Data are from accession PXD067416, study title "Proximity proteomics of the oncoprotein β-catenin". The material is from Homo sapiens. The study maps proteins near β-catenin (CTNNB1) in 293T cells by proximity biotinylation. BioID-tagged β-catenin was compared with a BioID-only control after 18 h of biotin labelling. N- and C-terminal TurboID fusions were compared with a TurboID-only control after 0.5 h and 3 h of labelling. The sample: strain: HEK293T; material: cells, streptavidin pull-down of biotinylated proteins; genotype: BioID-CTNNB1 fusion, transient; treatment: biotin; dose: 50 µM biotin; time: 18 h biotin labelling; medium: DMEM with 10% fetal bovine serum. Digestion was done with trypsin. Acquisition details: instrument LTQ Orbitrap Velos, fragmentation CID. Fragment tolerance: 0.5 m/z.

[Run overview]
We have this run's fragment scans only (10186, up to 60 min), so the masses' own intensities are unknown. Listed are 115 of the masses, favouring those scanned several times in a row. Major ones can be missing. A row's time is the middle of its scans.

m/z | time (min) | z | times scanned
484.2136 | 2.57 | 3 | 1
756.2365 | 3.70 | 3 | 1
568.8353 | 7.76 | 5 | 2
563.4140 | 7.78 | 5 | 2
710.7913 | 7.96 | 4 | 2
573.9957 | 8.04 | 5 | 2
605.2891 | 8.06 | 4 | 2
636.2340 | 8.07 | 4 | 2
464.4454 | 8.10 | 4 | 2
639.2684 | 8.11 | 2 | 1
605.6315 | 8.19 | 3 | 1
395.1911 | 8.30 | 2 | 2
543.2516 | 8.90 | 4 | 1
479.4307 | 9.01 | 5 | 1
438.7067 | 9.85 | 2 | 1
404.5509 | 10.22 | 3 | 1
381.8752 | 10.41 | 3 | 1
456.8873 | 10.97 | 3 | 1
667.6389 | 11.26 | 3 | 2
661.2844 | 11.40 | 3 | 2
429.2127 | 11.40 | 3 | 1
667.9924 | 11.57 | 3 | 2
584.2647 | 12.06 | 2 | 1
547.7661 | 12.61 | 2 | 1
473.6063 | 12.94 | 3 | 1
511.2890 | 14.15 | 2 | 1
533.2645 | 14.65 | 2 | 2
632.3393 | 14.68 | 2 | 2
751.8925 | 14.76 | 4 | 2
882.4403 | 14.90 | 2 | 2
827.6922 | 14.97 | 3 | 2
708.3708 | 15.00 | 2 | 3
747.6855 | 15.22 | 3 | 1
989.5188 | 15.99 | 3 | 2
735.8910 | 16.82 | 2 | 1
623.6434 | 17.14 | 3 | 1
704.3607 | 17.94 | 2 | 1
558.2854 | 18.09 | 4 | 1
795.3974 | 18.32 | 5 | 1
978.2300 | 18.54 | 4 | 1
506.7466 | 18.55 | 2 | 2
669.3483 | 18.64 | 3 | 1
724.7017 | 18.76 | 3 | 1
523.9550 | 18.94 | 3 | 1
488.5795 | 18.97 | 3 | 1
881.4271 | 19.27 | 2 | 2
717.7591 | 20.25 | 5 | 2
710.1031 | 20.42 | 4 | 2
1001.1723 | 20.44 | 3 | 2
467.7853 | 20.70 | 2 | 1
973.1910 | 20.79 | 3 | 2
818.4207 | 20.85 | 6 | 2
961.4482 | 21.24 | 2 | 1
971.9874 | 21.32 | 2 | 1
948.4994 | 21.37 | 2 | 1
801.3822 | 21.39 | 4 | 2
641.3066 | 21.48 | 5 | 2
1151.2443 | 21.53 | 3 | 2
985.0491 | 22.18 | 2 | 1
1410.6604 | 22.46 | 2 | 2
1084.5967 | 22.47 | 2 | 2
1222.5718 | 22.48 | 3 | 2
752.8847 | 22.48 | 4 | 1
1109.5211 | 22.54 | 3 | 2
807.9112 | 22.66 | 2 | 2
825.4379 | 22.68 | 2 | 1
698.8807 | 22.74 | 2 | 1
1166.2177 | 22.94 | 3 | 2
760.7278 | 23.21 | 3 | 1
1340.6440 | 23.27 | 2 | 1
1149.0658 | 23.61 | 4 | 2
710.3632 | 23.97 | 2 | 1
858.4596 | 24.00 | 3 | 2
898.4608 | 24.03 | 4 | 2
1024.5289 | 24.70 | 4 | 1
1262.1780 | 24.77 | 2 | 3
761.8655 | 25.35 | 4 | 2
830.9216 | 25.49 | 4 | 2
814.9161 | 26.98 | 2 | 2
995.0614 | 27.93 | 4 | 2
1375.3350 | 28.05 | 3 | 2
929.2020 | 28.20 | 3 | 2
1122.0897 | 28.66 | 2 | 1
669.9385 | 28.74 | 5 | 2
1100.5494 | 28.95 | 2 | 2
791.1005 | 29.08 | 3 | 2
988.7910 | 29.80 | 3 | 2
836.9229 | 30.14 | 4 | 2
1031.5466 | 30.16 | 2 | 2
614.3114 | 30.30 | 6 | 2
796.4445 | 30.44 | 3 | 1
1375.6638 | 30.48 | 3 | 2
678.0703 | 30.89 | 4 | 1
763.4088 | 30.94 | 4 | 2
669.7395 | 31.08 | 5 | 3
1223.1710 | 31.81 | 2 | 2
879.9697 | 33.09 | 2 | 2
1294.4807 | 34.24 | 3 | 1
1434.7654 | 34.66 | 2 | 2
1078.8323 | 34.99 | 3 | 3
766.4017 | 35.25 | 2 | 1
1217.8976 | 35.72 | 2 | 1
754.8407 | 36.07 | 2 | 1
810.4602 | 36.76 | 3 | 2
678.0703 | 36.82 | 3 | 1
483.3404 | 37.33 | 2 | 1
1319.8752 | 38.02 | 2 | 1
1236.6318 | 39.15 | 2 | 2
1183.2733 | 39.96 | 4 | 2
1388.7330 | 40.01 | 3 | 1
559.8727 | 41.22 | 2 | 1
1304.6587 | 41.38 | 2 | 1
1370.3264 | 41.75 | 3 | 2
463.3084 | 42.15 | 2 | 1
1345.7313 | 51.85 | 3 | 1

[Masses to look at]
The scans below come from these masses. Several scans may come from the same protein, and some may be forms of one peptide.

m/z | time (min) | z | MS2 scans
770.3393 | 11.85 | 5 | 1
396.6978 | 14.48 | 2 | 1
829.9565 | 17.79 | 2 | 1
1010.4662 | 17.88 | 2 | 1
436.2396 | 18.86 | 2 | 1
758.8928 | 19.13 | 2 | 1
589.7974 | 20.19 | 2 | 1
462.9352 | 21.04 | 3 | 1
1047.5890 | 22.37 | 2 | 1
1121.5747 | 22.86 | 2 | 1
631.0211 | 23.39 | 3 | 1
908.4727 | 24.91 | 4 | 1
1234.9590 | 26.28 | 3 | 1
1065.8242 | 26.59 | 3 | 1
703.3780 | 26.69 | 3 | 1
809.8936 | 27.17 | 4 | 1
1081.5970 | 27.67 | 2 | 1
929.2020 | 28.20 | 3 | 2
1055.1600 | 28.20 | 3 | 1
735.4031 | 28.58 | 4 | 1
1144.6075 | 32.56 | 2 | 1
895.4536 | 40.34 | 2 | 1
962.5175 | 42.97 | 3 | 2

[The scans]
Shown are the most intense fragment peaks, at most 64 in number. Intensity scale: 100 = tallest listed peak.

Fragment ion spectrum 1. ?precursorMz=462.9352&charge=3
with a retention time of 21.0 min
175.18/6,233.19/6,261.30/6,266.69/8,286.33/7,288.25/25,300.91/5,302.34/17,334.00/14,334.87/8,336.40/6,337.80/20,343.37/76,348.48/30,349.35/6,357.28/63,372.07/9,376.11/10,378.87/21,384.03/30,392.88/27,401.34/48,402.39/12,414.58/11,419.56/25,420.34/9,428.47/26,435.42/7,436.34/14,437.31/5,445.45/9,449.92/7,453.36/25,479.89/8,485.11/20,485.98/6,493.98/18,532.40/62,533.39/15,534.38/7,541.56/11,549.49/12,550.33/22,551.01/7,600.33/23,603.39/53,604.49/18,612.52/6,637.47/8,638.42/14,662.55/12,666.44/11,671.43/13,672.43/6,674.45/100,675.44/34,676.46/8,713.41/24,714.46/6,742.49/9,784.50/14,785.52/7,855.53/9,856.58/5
Interpretation: LDRNTLAAMLIR [secure]
Assignments: {"y1": 175.18, "y4²⁺": 266.69, "y2": 288.25, "b5²⁺": 300.91, "y5²⁺": 302.34, "y6²⁺": 337.80, "b6-H2O²⁺": 348.48, "a3 or b6²⁺": 357.28, "b7²⁺": 392.88, "y3": 401.34, "y3 isotope": 402.39, "b8²⁺": 428.47, "b9²⁺": 493.98, "y4": 532.40, "y4 isotope": 533.39, "b10-H2O²⁺": 541.56, "b10²⁺": 550.33, "b5": 600.33, "y5": 603.39, "y5 isotope": 604.49, "y11²⁺": 637.47, "y6": 674.45, "y6 isotope": 675.44, "b6": 713.41, "b6 isotope": 714.46, "b7": 784.50, "b7 isotope": 785.52, "b8": 855.53, "b8 isotope": 856.58}

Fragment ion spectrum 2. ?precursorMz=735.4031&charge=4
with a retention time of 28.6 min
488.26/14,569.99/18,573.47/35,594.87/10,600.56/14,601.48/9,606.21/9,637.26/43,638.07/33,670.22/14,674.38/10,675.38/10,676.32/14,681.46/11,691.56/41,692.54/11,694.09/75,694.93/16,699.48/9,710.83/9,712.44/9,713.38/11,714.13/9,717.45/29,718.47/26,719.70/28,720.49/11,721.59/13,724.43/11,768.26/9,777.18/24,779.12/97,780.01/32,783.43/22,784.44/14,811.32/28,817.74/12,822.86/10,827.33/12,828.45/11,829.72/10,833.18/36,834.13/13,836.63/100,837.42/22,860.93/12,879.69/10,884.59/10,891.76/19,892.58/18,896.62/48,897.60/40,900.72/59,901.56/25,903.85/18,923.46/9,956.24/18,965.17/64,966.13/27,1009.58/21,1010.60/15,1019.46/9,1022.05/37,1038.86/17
Interpretation: GIDKQGALLLEQDGIIKPWMGGEISLR at M+1 [uncertain] or GIDKQGALLLEQ[Deamidated]DGIIKPWMGGEISLR [outside chance]
Assignments for the first candidate: {"y4": 488.26, "b11²⁺": 569.99, "y10²⁺": 573.47, "b7": 670.22, "y6": 674.38, "b13²⁺": 691.56, "y12²⁺": 694.09, "y14²⁺": 779.12, "b8": 783.43, "b8 isotope": 784.44, "b16²⁺": 833.18, "y15²⁺": 836.63, "b9": 896.62, "y16²⁺": 900.72, "y17²⁺": 965.17, "b10": 1009.58, "b10 isotope": 1010.60, "b19²⁺": 1038.86}

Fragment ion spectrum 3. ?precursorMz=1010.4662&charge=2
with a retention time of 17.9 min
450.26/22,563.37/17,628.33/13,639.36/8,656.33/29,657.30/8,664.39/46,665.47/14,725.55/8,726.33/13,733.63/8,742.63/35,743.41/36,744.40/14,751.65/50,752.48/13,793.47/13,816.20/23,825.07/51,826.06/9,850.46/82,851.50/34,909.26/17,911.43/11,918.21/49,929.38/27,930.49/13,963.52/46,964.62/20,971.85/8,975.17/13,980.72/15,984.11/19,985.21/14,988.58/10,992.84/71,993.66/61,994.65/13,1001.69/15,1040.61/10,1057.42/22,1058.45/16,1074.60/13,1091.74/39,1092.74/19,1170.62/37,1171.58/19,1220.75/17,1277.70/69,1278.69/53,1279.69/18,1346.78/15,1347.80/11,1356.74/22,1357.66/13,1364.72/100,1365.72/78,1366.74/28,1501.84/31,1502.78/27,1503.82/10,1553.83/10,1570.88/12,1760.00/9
Interpretation: ANGEFHSGEQLGETLGMSR [secure]
Assignments: {"y4": 450.26, "y5": 563.37, "a6": 628.33, "b6-NH3": 639.36, "b6": 656.33, "b6 isotope": 657.30, "y6": 664.39, "y6 isotope": 665.47, "b7-H2O": 725.55, "b7-NH3": 726.33, "b7": 743.41, "b7 isotope": 744.40, "y14²⁺": 751.65, "y7": 793.47, "y15²⁺": 825.07, "y8": 850.46, "y8 isotope": 851.50, "b9-H2O": 911.43, "y17²⁺": 918.21, "b9": 929.38, "b9 isotope": 930.49, "y9": 963.52, "y9 isotope": 964.62, "y18²⁺": 975.17, "prec-H2O²⁺": 1001.69, "b10": 1057.42, "b10 isotope": 1058.45, "y10-NH3": 1074.60, "y10": 1091.74, "y10 isotope": 1092.74, "b11": 1170.62, "b11 isotope": 1171.58, "y11": 1220.75, "y12": 1277.70, "y12 isotope": 1278.69, "y13-H2O": 1346.78, "y13-H2O isotope": 1347.80, "b13": 1356.74, "b13 isotope": 1357.66, "y13": 1364.72, "y13 isotope": 1365.72, "y14": 1501.84, "y14 isotope": 1502.78, "b15-NH3": 1553.83, "b15": 1570.88}

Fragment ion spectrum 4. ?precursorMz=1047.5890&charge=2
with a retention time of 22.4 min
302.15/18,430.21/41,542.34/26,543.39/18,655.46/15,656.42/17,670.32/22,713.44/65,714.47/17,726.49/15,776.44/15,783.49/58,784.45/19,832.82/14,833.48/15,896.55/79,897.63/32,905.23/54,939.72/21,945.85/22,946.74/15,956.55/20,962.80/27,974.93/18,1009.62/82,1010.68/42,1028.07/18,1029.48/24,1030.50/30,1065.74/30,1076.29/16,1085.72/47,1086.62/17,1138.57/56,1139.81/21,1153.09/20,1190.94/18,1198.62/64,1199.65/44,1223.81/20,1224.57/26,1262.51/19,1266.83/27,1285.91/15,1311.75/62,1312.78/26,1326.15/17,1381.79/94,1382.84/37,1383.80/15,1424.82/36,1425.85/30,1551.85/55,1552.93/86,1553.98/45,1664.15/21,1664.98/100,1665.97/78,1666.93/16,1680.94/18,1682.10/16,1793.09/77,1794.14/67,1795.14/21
Interpretation: GIDKQGALLLEQDGIIKPW [secure]
Assignments: {"y2": 302.15, "y3": 430.21, "b5": 542.34, "y4": 543.39, "y5": 656.42, "b7": 670.32, "y6": 713.44, "y6 isotope": 714.47, "b15²⁺": 776.44, "b8": 783.49, "b8 isotope": 784.45, "b9": 896.55, "b9 isotope": 897.63, "y16²⁺": 905.23, "b18²⁺": 945.85, "y8": 956.55, "y17²⁺": 962.80, "b10": 1009.62, "b10 isotope": 1010.68, "y9": 1085.72, "y9 isotope": 1086.62, "b11": 1138.57, "y10": 1198.62, "y10 isotope": 1199.65, "b12": 1266.83, "y11": 1311.75, "y11 isotope": 1312.78, "b13": 1381.79, "b13 isotope": 1382.84, "y12": 1424.82, "y12 isotope": 1425.85, "b15": 1551.85, "y14": 1552.93, "y14 isotope": 1553.98, "b16": 1664.98, "b16 isotope": 1665.97, "y15": 1680.94, "y15 isotope": 1682.10, "b17": 1793.09, "b17 isotope": 1794.14}

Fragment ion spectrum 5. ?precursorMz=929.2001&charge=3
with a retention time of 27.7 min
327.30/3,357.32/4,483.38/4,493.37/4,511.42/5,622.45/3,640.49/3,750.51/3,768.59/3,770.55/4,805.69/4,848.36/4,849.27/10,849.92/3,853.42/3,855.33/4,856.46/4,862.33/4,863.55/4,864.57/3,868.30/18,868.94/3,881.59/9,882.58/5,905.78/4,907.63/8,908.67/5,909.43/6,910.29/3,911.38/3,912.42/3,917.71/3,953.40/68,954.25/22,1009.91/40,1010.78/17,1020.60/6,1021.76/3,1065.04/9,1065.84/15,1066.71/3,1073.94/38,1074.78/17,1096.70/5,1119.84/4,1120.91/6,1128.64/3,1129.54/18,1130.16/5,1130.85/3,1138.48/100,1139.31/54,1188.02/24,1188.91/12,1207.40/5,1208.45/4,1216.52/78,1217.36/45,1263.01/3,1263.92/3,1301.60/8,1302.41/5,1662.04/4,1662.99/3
Interpretation: ALGLGVEQLPVVFEDVVLHQATILPK [secure]
Assignments: {"y3": 357.32, "b6-H2O": 493.37, "b6": 511.42, "b7-H2O": 622.45, "b7": 640.49, "b8-H2O": 750.51, "b8": 768.59, "y7": 770.55, "y23³⁺": 849.27, "y15²⁺": 855.33, "y24³⁺": 868.30, "b9": 881.59, "b9 isotope": 882.58, "y8": 907.63, "y8 isotope": 908.67, "y17²⁺": 953.40, "y18²⁺": 1009.91, "y9": 1020.60, "y9 isotope": 1021.76, "y19-H2O²⁺ or y19-NH3²⁺": 1065.04, "y19²⁺": 1073.94, "y10": 1119.84, "y20-H2O²⁺ or y20-NH3²⁺": 1129.54, "y20²⁺": 1138.48, "y21²⁺": 1188.02, "y22²⁺": 1216.52, "y24²⁺": 1301.60}

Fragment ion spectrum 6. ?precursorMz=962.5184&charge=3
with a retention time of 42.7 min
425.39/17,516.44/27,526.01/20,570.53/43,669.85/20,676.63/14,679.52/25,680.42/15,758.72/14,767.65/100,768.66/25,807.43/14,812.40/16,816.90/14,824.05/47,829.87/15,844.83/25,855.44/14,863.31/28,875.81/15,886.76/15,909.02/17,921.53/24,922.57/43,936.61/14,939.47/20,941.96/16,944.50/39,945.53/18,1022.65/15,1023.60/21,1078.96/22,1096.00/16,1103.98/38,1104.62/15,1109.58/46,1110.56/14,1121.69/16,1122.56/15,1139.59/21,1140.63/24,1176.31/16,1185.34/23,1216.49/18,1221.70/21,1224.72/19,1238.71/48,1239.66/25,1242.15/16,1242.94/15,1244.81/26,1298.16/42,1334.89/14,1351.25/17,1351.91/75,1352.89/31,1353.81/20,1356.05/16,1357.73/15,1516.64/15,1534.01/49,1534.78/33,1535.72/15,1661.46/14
Interpretation: Q[Deamidated]ILGQLDGGSVAVLPVIDSTNQYLLDR [outside chance] or QILGQ[Deamidated]LDGGSVAVLPVIDSTNQYLLDR [outside chance] or QILGQLDGGSVAVLPVIDSTNQYLLDR at M+1 [outside chance]
Assignments for the first candidate: {"y4": 516.44, "y5": 679.52, "y13²⁺": 767.65, "y6": 807.43, "y14²⁺": 824.05, "y16²⁺": 909.02, "y7": 921.53, "y8": 1022.65, "b22²⁺": 1103.98, "y9": 1109.58, "y9 isotope": 1110.56, "b12": 1140.63, "b13-H2O": 1221.70, "y10": 1224.72, "b24²⁺": 1242.15, "y13": 1534.01}

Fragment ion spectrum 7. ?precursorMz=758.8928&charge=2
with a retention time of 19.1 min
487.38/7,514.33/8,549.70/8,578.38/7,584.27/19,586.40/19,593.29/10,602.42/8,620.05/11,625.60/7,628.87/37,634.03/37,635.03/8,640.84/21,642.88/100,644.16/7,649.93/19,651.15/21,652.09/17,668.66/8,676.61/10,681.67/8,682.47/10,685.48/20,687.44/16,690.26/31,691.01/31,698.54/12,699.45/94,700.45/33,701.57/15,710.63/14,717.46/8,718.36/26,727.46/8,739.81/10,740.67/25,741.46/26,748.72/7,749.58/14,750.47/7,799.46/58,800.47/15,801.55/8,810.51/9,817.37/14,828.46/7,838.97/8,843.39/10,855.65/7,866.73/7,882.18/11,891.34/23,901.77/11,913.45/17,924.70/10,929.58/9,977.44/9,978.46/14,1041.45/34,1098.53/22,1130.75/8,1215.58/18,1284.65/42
Interpretation: RVEESVVNQGWIT [secure]
Assignments: {"b4": 514.33, "b5-NH3": 584.27, "b11²⁺": 642.88, "b12²⁺": 699.45, "y6": 718.36, "b7": 799.46, "b7 isotope": 800.47, "y7": 817.37, "b8": 913.45, "b9": 1041.45, "b10": 1098.53, "b11": 1284.65}

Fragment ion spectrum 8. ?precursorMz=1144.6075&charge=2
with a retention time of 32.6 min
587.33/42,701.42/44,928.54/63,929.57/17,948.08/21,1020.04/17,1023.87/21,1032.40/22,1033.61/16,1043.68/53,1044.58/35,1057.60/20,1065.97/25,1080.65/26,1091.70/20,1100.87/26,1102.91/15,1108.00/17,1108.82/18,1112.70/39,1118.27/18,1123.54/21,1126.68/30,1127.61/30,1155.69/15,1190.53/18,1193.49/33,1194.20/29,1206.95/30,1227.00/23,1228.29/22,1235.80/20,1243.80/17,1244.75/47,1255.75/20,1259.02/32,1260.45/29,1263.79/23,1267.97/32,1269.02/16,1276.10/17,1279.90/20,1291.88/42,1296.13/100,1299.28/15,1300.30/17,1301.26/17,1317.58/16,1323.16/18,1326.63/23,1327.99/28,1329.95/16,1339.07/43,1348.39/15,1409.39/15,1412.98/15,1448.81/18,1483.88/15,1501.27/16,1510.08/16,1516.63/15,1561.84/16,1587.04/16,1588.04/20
Interpretation: LLLEVTYEAIVDGGINPDSLR at M+1 [outside chance]
Assignments: {"y5": 587.33, "y6": 701.42, "y9": 928.54, "y9 isotope": 929.57, "y10": 1043.68, "y10 isotope": 1044.58, "b11": 1244.75, "y12": 1255.75, "y13": 1326.63, "b15": 1587.04, "b15 isotope": 1588.04}

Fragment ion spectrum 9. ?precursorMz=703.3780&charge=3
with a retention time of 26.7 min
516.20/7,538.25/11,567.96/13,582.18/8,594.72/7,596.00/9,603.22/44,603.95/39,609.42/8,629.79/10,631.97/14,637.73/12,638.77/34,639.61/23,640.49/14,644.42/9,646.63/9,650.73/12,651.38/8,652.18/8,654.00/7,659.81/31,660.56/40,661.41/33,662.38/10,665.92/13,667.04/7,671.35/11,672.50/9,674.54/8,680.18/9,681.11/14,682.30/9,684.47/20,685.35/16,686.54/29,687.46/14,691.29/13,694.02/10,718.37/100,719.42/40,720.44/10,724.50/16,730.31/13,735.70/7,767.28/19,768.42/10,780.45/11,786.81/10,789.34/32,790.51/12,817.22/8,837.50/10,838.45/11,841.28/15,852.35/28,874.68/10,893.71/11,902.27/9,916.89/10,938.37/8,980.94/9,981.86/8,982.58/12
Interpretation: QVHLLLDMLAAIAGPENSSK at M+1 [uncertain] or Q[Deamidated]VHLLLDMLAAIAGPENSSK [outside chance]
Assignments for the first candidate: {"b10²⁺": 567.96, "b11²⁺": 603.22, "b12²⁺": 659.81, "b6-H2O or b13-H2O²⁺": 686.54, "y7": 718.37, "y7 isotope": 719.42, "y8": 789.34, "y8 isotope": 790.51}

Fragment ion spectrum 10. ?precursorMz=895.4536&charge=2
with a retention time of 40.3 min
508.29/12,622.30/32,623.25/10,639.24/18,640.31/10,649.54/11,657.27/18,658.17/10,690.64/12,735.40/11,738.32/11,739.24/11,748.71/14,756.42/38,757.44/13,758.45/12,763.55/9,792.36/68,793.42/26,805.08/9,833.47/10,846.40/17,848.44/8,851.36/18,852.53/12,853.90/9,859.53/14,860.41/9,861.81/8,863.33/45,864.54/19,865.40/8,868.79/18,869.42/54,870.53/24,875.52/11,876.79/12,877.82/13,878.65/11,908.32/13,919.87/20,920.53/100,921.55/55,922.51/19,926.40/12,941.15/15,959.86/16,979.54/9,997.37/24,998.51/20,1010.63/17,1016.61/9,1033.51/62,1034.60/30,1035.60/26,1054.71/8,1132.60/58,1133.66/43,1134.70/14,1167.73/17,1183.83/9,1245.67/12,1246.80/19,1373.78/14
Interpretation: TGDAAQIVIGAGINMAMR at M+1 [probable]
Assignments: {"y4": 508.29, "y5": 622.30, "y5 isotope": 623.25, "b7-H2O": 639.24, "b7": 657.27, "y6": 735.40, "b8-H2O": 738.32, "b8-NH3": 739.24, "b8": 756.42, "b8 isotope": 757.44, "y7": 792.36, "y7 isotope": 793.42, "y8-NH3": 846.40, "b9-H2O": 851.36, "b9-H2O isotope": 852.53, "y8": 863.33, "b9": 869.42, "b9 isotope": 870.53, "y9": 920.53, "y9 isotope": 921.55, "b10": 926.40, "b11-H2O": 979.54, "y10": 1033.51, "y10 isotope": 1034.60, "y11": 1132.60, "y11 isotope": 1133.66, "b13": 1167.73, "y12": 1245.67, "y13": 1373.78}

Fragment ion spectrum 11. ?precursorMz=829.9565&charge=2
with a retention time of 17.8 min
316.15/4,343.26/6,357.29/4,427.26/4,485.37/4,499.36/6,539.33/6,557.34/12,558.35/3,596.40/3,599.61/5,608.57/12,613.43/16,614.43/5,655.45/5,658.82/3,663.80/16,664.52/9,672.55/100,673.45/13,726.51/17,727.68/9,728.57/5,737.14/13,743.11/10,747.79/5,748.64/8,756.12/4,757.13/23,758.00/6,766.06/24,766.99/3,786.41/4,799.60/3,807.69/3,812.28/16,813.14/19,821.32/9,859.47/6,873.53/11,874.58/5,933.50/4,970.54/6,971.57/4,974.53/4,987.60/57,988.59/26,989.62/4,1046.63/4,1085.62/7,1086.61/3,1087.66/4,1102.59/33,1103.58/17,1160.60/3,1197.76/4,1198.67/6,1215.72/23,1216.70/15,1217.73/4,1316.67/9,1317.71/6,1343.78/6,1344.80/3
Interpretation: WEKLDNFINRPVK [secure]
Assignments: {"b2": 316.15, "y3": 343.26, "b3-NH3": 427.26, "y4": 499.36, "b4-H2O": 539.33, "b4": 557.34, "b4 isotope": 558.35, "y5-NH3": 596.40, "y10²⁺": 608.57, "y5": 613.43, "y5 isotope": 614.43, "b5-NH3": 655.45, "y11²⁺": 672.55, "y6": 726.51, "y6 isotope": 727.68, "y12²⁺": 737.14, "b12²⁺": 757.13, "b6": 786.41, "prec-H2O²⁺": 821.32, "y7": 873.53, "y7 isotope": 874.58, "b7": 933.50, "y8-NH3": 970.54, "y8-NH3 isotope": 971.57, "y8": 987.60, "y8 isotope": 988.59, "b8": 1046.63, "y9-NH3": 1085.62, "y9-NH3 isotope": 1086.61, "y9": 1102.59, "y9 isotope": 1103.58, "b9": 1160.60, "y10-H2O": 1197.76, "y10-NH3": 1198.67, "y10": 1215.72, "y10 isotope": 1216.70, "b10": 1316.67, "b10 isotope": 1317.71, "y11": 1343.78, "y11 isotope": 1344.80}

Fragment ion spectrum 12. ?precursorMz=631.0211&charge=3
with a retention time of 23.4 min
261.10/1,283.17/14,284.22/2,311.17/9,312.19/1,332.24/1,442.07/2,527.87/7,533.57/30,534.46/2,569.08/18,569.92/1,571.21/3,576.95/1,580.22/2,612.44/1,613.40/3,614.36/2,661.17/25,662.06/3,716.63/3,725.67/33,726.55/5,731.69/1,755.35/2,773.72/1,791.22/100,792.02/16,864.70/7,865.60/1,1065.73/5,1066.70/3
Interpretation: YFMEAIAPPLLQELKK [probable]
Assignments: {"a2": 283.17, "b2": 311.17, "y14³⁺": 527.87, "y9²⁺": 533.57, "y10²⁺": 569.08, "b4": 571.21, "y12²⁺": 661.17, "y13-H2O²⁺": 716.63, "y13²⁺": 725.67, "b6": 755.35, "y14²⁺": 791.22, "y9": 1065.73, "y9 isotope": 1066.70}

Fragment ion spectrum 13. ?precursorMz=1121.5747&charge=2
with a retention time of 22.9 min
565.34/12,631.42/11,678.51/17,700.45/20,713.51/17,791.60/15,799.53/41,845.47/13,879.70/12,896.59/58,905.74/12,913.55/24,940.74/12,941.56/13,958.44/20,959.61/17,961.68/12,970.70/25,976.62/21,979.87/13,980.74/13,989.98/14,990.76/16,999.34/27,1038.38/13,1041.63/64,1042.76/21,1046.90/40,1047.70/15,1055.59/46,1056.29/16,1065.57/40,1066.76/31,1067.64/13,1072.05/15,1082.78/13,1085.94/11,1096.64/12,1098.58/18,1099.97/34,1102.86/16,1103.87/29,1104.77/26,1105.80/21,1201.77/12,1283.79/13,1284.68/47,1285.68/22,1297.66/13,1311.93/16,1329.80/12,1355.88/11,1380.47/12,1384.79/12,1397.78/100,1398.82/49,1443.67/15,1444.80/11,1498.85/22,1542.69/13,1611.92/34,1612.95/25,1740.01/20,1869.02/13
Relative to scan 7, this peptide measures about 725.36 Da heavier. Shared peaks include scan 7's b7, b8, b9, b10 and b11. Shifted by that mass: scan 7's y6 to 1443.67 (y13 here).
Interpretation: RVEESVVNQGWITLQEAGIN [secure]
Assignments: {"y6": 631.42, "b6": 700.45, "b7": 799.53, "y8": 845.47, "b8-NH3": 896.59, "b8": 913.55, "y9-NH3": 941.56, "b17²⁺": 970.70, "b9": 1041.63, "b9 isotope": 1042.76, "b19²⁺": 1055.59, "b10": 1098.58, "y11": 1201.77, "b11": 1284.68, "b11 isotope": 1285.68, "y12": 1329.80, "b12": 1397.78, "b12 isotope": 1398.82, "y13": 1443.67, "y13 isotope": 1444.80, "b13": 1498.85, "b14": 1611.92, "b14 isotope": 1612.95, "b15": 1740.01, "b16": 1869.02}

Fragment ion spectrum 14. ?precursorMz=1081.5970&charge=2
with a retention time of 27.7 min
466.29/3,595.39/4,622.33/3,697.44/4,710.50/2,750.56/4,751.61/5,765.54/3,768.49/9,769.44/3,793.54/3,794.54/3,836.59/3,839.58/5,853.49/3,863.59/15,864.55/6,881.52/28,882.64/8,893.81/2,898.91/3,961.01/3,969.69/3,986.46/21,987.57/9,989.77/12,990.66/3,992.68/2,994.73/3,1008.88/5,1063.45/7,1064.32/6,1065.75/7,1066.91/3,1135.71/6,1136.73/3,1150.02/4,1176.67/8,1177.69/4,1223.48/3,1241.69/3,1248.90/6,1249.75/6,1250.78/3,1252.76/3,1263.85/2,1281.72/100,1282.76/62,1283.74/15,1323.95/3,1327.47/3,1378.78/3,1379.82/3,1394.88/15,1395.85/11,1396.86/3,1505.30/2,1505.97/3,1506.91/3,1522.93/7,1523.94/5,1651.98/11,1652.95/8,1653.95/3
Relative to scan 5, the neutral mass is about 623.40 Da lighter. The peaks in common include scan 5's b8 and b9. Moved by the same mass, divided by the ion's charge: scan 5's y24²⁺ to 989.77 (y18²⁺ here).
Interpretation: ALGLGVEQLPVVFEDVVLHQ [secure]
Assignments: {"y5": 595.39, "b7-H2O": 622.33, "y6": 710.50, "b8-H2O": 750.56, "b8-NH3": 751.61, "b8": 768.49, "b8 isotope": 769.44, "y7": 839.58, "a9": 853.49, "b9-H2O": 863.59, "b9": 881.52, "b9 isotope": 882.64, "y8": 986.46, "y8 isotope": 987.57, "y18²⁺": 989.77, "b12": 1176.67, "b12 isotope": 1177.69, "y11-H2O": 1263.85, "y11": 1281.72, "y11 isotope": 1282.76, "b13": 1323.95, "y12": 1394.88, "y12 isotope": 1395.85, "y13-NH3": 1505.97, "y13-NH3 isotope": 1506.91, "y13": 1522.93, "y13 isotope": 1523.94, "y14": 1651.98, "y14 isotope": 1652.95}

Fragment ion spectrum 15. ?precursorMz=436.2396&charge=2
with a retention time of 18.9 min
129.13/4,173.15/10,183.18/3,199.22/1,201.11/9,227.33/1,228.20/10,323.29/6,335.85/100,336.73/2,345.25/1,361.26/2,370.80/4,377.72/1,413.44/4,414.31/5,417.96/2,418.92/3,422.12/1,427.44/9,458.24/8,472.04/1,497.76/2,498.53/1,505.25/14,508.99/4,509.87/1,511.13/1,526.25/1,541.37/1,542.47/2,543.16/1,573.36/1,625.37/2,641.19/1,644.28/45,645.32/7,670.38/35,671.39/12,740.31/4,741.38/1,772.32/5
Interpretation: VKWPNDL [secure]
Assignments: {"b2": 228.20, "b6²⁺": 370.80, "b3": 414.31, "prec-H2O²⁺": 427.44, "y4": 458.24, "b5": 625.37, "y5": 644.28, "y5 isotope": 645.32, "b6": 740.31, "b6 isotope": 741.38, "y6": 772.32}

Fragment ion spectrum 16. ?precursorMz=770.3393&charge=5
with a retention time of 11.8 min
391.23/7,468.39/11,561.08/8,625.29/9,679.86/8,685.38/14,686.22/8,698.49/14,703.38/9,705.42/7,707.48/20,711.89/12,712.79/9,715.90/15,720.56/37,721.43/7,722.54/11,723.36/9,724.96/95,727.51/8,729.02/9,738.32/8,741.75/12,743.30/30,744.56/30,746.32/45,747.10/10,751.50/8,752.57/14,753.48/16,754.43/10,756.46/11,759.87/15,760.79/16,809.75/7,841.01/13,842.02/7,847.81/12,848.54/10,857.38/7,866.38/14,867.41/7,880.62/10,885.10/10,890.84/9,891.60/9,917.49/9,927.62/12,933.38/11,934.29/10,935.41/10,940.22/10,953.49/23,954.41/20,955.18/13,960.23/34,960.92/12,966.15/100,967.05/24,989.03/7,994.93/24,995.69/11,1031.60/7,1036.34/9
Interpretation: ERDGGTSYSPQENSHNHSALHSSNSHSSNPSNNPSK [probable]
Assignments: {"b7-H2O or y13²⁺": 685.38, "b7": 703.38, "y7": 743.30, "y23³⁺": 809.75, "y8": 857.38, "b8": 866.38, "b8 isotope": 867.41, "b16²⁺": 880.62, "b9": 953.49, "y27³⁺": 966.15, "y10": 1031.60}

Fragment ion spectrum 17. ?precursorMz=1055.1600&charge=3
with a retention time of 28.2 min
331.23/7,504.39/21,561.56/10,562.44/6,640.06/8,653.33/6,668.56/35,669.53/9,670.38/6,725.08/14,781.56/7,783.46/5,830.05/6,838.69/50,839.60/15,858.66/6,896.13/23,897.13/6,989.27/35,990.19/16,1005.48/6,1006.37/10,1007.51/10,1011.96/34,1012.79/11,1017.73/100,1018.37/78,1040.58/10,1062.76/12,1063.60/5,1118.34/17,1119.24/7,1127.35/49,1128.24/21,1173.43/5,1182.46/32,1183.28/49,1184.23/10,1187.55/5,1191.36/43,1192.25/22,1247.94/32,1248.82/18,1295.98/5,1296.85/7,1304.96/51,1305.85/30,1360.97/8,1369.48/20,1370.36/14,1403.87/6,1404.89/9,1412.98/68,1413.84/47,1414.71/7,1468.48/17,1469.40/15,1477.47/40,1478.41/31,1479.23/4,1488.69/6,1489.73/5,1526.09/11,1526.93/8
Interpretation: LPESENLQEFWDNLIGGVDMVTDDDRR [secure]
Assignments: {"y2": 331.23, "y8²⁺": 504.39, "y4 or y9²⁺": 561.56, "y11²⁺": 640.06, "b6-NH3": 653.33, "y12²⁺": 668.56, "y13²⁺": 725.08, "y14²⁺": 781.56, "b7": 783.46, "y15²⁺": 838.69, "y16²⁺": 896.13, "y17²⁺": 989.27, "y8": 1007.51, "y26³⁺": 1017.73, "b9": 1040.58, "y18²⁺": 1062.76, "y19²⁺": 1127.35, "b10": 1187.55, "y20²⁺": 1191.36, "y21²⁺": 1247.94, "y22²⁺": 1304.96, "y23²⁺": 1369.48, "y24-H2O²⁺": 1403.87, "y24²⁺": 1412.98, "y25²⁺": 1477.47, "b12": 1488.69, "b12 isotope": 1489.73, "y26²⁺": 1526.09}

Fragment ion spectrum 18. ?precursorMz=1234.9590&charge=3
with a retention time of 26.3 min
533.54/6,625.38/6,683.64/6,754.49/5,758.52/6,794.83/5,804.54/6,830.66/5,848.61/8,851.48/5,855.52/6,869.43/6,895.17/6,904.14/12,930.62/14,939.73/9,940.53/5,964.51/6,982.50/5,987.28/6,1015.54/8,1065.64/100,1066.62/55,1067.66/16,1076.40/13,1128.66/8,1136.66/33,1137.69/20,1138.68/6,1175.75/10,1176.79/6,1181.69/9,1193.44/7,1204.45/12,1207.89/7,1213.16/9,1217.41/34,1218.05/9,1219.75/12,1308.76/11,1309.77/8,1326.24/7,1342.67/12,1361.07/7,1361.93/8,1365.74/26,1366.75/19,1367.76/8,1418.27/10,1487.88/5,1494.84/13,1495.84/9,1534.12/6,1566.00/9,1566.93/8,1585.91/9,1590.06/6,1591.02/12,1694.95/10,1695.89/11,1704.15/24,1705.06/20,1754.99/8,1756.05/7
Interpretation: FKMNIANTVISQENSSLQSMGTDQLLDLFTLDK at M+1 [uncertain] or FKMNIANTVISQEN[Deamidated]SSLQSMGTDQLLDLFTLDK [outside chance]
Assignments for the first candidate: {"y7": 851.48, "y16-H2O²⁺": 904.14, "b17-H2O²⁺": 930.62, "b17²⁺": 939.73, "y8": 964.51, "b11": 1219.75, "b14 or y29²⁺": 1591.02}

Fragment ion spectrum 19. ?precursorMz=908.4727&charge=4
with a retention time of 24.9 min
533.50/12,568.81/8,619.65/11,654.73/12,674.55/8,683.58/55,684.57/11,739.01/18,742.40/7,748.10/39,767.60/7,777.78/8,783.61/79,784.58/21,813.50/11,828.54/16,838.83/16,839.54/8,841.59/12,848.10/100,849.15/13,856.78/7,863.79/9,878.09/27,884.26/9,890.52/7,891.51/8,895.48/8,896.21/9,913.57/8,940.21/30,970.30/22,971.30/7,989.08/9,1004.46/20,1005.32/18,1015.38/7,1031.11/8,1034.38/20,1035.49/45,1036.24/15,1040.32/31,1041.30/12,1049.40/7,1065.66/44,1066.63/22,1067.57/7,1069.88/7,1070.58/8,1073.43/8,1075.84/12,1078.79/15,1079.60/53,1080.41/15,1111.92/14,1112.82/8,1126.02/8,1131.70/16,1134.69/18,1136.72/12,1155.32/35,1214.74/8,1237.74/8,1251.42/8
Interpretation: no reliable match

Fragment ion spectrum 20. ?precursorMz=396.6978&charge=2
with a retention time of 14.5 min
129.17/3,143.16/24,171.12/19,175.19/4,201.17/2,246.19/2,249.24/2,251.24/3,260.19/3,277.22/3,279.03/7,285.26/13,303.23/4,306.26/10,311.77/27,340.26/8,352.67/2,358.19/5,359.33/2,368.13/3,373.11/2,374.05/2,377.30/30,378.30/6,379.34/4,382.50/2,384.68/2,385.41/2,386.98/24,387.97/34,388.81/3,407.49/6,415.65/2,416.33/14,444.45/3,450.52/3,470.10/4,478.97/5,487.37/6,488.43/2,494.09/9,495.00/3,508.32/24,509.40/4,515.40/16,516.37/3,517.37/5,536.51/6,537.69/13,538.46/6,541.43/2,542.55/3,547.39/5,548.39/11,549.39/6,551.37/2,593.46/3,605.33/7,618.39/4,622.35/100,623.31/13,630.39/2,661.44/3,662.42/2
Interpretation: GINMAMR [secure]
Assignments: {"a2": 143.16, "b2": 171.12, "y1": 175.19, "b3": 285.26, "y2": 306.26, "y5²⁺": 311.77, "y3": 377.30, "y3 isotope": 378.30, "prec-H2O²⁺": 387.97, "b4": 416.33, "b5": 487.37, "b5 isotope": 488.43, "y4": 508.32, "y4 isotope": 509.40, "y5-NH3": 605.33, "b6": 618.39, "y5": 622.35, "y5 isotope": 623.31}

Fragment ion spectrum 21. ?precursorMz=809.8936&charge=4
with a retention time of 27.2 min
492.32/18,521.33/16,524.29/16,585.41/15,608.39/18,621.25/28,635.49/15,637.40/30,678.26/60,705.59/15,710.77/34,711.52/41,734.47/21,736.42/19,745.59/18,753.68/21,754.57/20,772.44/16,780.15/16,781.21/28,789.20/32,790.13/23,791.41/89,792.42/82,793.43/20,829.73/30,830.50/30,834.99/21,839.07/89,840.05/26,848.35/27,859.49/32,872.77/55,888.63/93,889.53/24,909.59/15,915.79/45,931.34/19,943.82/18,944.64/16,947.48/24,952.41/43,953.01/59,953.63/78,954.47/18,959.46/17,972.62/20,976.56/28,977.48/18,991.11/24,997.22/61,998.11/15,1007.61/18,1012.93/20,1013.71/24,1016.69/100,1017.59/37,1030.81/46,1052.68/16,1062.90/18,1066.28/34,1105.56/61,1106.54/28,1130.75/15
Interpretation: MIKEESDYHDLESVVQQVEQNLELMTK at M+1 [favoured]
Assignments: {"y4": 492.32, "y5": 621.25, "b17³⁺": 678.26, "y6": 734.47, "b13²⁺": 789.20, "b14²⁺": 839.07, "y7": 848.35, "b15²⁺": 888.63, "b23³⁺": 915.79, "b16²⁺": 952.41, "y8-NH3": 959.46, "y8": 976.56, "y8 isotope": 977.48, "b17²⁺": 1016.69, "b26³⁺": 1030.81, "b18²⁺": 1066.28, "y9": 1105.56, "y9 isotope": 1106.54, "b19²⁺": 1130.75}

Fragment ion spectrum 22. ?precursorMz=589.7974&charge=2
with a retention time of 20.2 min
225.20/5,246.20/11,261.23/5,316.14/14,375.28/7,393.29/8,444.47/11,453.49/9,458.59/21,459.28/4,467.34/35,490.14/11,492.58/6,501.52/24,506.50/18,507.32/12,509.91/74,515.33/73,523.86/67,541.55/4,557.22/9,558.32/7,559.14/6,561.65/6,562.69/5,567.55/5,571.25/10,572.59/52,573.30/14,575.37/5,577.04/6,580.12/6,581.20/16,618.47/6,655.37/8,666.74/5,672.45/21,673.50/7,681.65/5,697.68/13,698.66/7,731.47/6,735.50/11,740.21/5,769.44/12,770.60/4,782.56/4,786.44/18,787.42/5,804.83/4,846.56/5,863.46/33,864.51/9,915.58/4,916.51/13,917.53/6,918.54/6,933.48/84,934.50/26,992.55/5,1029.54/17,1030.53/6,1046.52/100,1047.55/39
Compared with scan 11, this peptide measures about 480.32 Da lighter. The peaks in common include scan 11's b2, b4, b6, b7 and b8. Moved by the same mass: scan 11's y6 to 246.20 (y2 here), y7 to 393.29 (y3 here), y10 to 735.50 (y6 here), y11 to 863.46 (y7 here).
Interpretation: WEKLDNFIN [secure]
Assignments: {"y2": 246.20, "b2": 316.14, "y3-H2O": 375.28, "y3": 393.29, "b3": 444.47, "b7²⁺": 467.34, "b8²⁺": 523.86, "b4": 557.22, "prec-H2O²⁺": 581.20, "b5-NH3": 655.37, "b5": 672.45, "b5 isotope": 673.50, "y6": 735.50, "b6-NH3": 769.44, "b6-NH3 isotope": 770.60, "b6": 786.44, "b6 isotope": 787.42, "y7-NH3": 846.56, "y7": 863.46, "y7 isotope": 864.51, "b7-H2O": 915.58, "b7-NH3": 916.51, "b7-NH3 isotope": 917.53, "b7": 933.48, "b7 isotope": 934.50, "y8": 992.55, "b8-NH3": 1029.54, "b8-NH3 isotope": 1030.53, "b8": 1046.52, "b8 isotope": 1047.55}

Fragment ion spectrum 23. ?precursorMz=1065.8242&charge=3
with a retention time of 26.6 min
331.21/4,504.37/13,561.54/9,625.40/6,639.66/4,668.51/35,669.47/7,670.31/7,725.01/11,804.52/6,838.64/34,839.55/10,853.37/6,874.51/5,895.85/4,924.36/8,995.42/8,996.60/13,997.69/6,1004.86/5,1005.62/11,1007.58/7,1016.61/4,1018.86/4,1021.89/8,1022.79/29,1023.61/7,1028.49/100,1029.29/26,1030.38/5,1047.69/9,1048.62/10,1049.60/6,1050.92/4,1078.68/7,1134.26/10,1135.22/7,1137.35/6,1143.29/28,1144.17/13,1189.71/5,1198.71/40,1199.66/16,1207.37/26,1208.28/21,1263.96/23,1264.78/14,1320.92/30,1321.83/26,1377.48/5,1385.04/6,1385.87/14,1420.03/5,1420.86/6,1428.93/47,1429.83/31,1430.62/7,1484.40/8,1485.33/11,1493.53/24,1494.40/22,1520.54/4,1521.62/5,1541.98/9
Against scan 17, the neutral mass is about 31.99 Da heavier. The peaks in common include scan 17's y2, y8, y8²⁺, y12²⁺, y13²⁺, y15²⁺ and y16²⁺. Moved by the same mass, divided by the ion's charge: scan 17's b12 to 1520.54, y17²⁺ to 1004.86, y18²⁺ to 1078.68, y19²⁺ to 1143.29, y20²⁺ to 1207.37.
Interpretation: LPESENLQEFW[Dioxidation]DNLIGGVDMVTDDDRR [probable]
Assignments: {"y2": 331.21, "y8²⁺": 504.37, "y4 or y9²⁺": 561.54, "y12²⁺": 668.51, "y13²⁺": 725.01, "y15²⁺": 838.64, "b14²⁺": 874.51, "y16²⁺": 895.85, "y17²⁺": 1004.86, "y8": 1007.58, "y26³⁺ or b18-H2O²⁺": 1028.49, "y18²⁺": 1078.68, "y19-H2O²⁺": 1134.26, "y19²⁺": 1143.29, "y20²⁺": 1207.37, "y21²⁺": 1263.96, "y22²⁺": 1320.92, "y23²⁺": 1385.04, "y24²⁺": 1428.93, "y25²⁺": 1493.53, "b12": 1520.54, "b12 isotope": 1521.62, "y26²⁺": 1541.98}

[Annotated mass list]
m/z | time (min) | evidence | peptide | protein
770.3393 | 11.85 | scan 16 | ERDGGTSYSPQENSHNHSALHSSNSHSSNPSNNPSK | WAC
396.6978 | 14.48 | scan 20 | GINMAMR | birA of Escherichia coli, a contaminant
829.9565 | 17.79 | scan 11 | WEKLDNFINRPVK | birA of Escherichia coli, a contaminant
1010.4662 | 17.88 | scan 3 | ANGEFHSGEQLGETLGMSR | birA of Escherichia coli, a contaminant
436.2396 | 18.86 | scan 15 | VKWPNDL | birA of Escherichia coli, a contaminant
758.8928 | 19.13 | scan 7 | RVEESVVNQGWIT | birA of Escherichia coli, a contaminant
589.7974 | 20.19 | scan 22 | WEKLDNFIN | birA of Escherichia coli, a contaminant
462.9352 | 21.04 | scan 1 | LDRNTLAAMLIR | birA of Escherichia coli, a contaminant
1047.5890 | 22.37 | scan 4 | GIDKQGALLLEQDGIIKPW | birA of Escherichia coli, a contaminant
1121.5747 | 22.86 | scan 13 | RVEESVVNQGWITLQEAGIN | birA of Escherichia coli, a contaminant
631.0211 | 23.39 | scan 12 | YFMEAIAPPLLQELKK | FASN
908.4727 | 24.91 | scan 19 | unlabelled | -
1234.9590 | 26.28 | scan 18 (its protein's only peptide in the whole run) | FKMNIANTVISQENSSLQSMGTDQLLDLFTLDK at M+1 (only a guess) | BTAF1, if the peptide is right (rests on one peptide)
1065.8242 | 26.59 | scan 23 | LPESENLQEFW[Dioxidation]DNLIGGVDMVTDDDRR | FASN
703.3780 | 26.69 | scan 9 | QVHLLLDMLAAIAGPENSSK at M+1 (only a guess) | ATG2B, if the peptide is right
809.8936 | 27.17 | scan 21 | MIKEESDYHDLESVVQQVEQNLELMTK at M+1 (uncertain) | ENTR1, if the peptide is right
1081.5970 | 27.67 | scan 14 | ALGLGVEQLPVVFEDVVLHQ | FASN
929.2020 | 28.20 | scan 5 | ALGLGVEQLPVVFEDVVLHQATILPK | FASN
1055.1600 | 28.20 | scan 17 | LPESENLQEFWDNLIGGVDMVTDDDRR | FASN
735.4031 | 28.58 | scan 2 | GIDKQGALLLEQDGIIKPWMGGEISLR at M+1 (uncertain) | birA of Escherichia coli, a contaminant
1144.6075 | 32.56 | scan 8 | LLLEVTYEAIVDGGINPDSLR at M+1 (only a guess) | FASN, if the peptide is right
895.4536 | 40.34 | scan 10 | TGDAAQIVIGAGINMAMR at M+1 | birA of Escherichia coli, a contaminant
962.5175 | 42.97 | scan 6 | Q[Deamidated]ILGQLDGGSVAVLPVIDSTNQYLLDR (only a guess) | birA of Escherichia coli, a contaminant, if the peptide is right

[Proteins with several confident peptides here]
- Scans 1, 2, 3, 4, 7, 10, 11, 13, 15, 20 and 22: 11 peptides of Bifunctional ligase/repressor BirA (birA, P06709, Escherichia coli), a common contaminant. These scans cover residues 15-33, 171-177, 195-244, 265-277 and 291-317 of its 321 residues. Scan 6 may belong here too.
- Scans 5, 12, 14, 17 and 23: 4 peptides of Fatty acid synthase (FASN, P49327). These scans cover residues 13-39, 685-700 and 902-927 of its 2511 residues. Scan 8 may belong here too.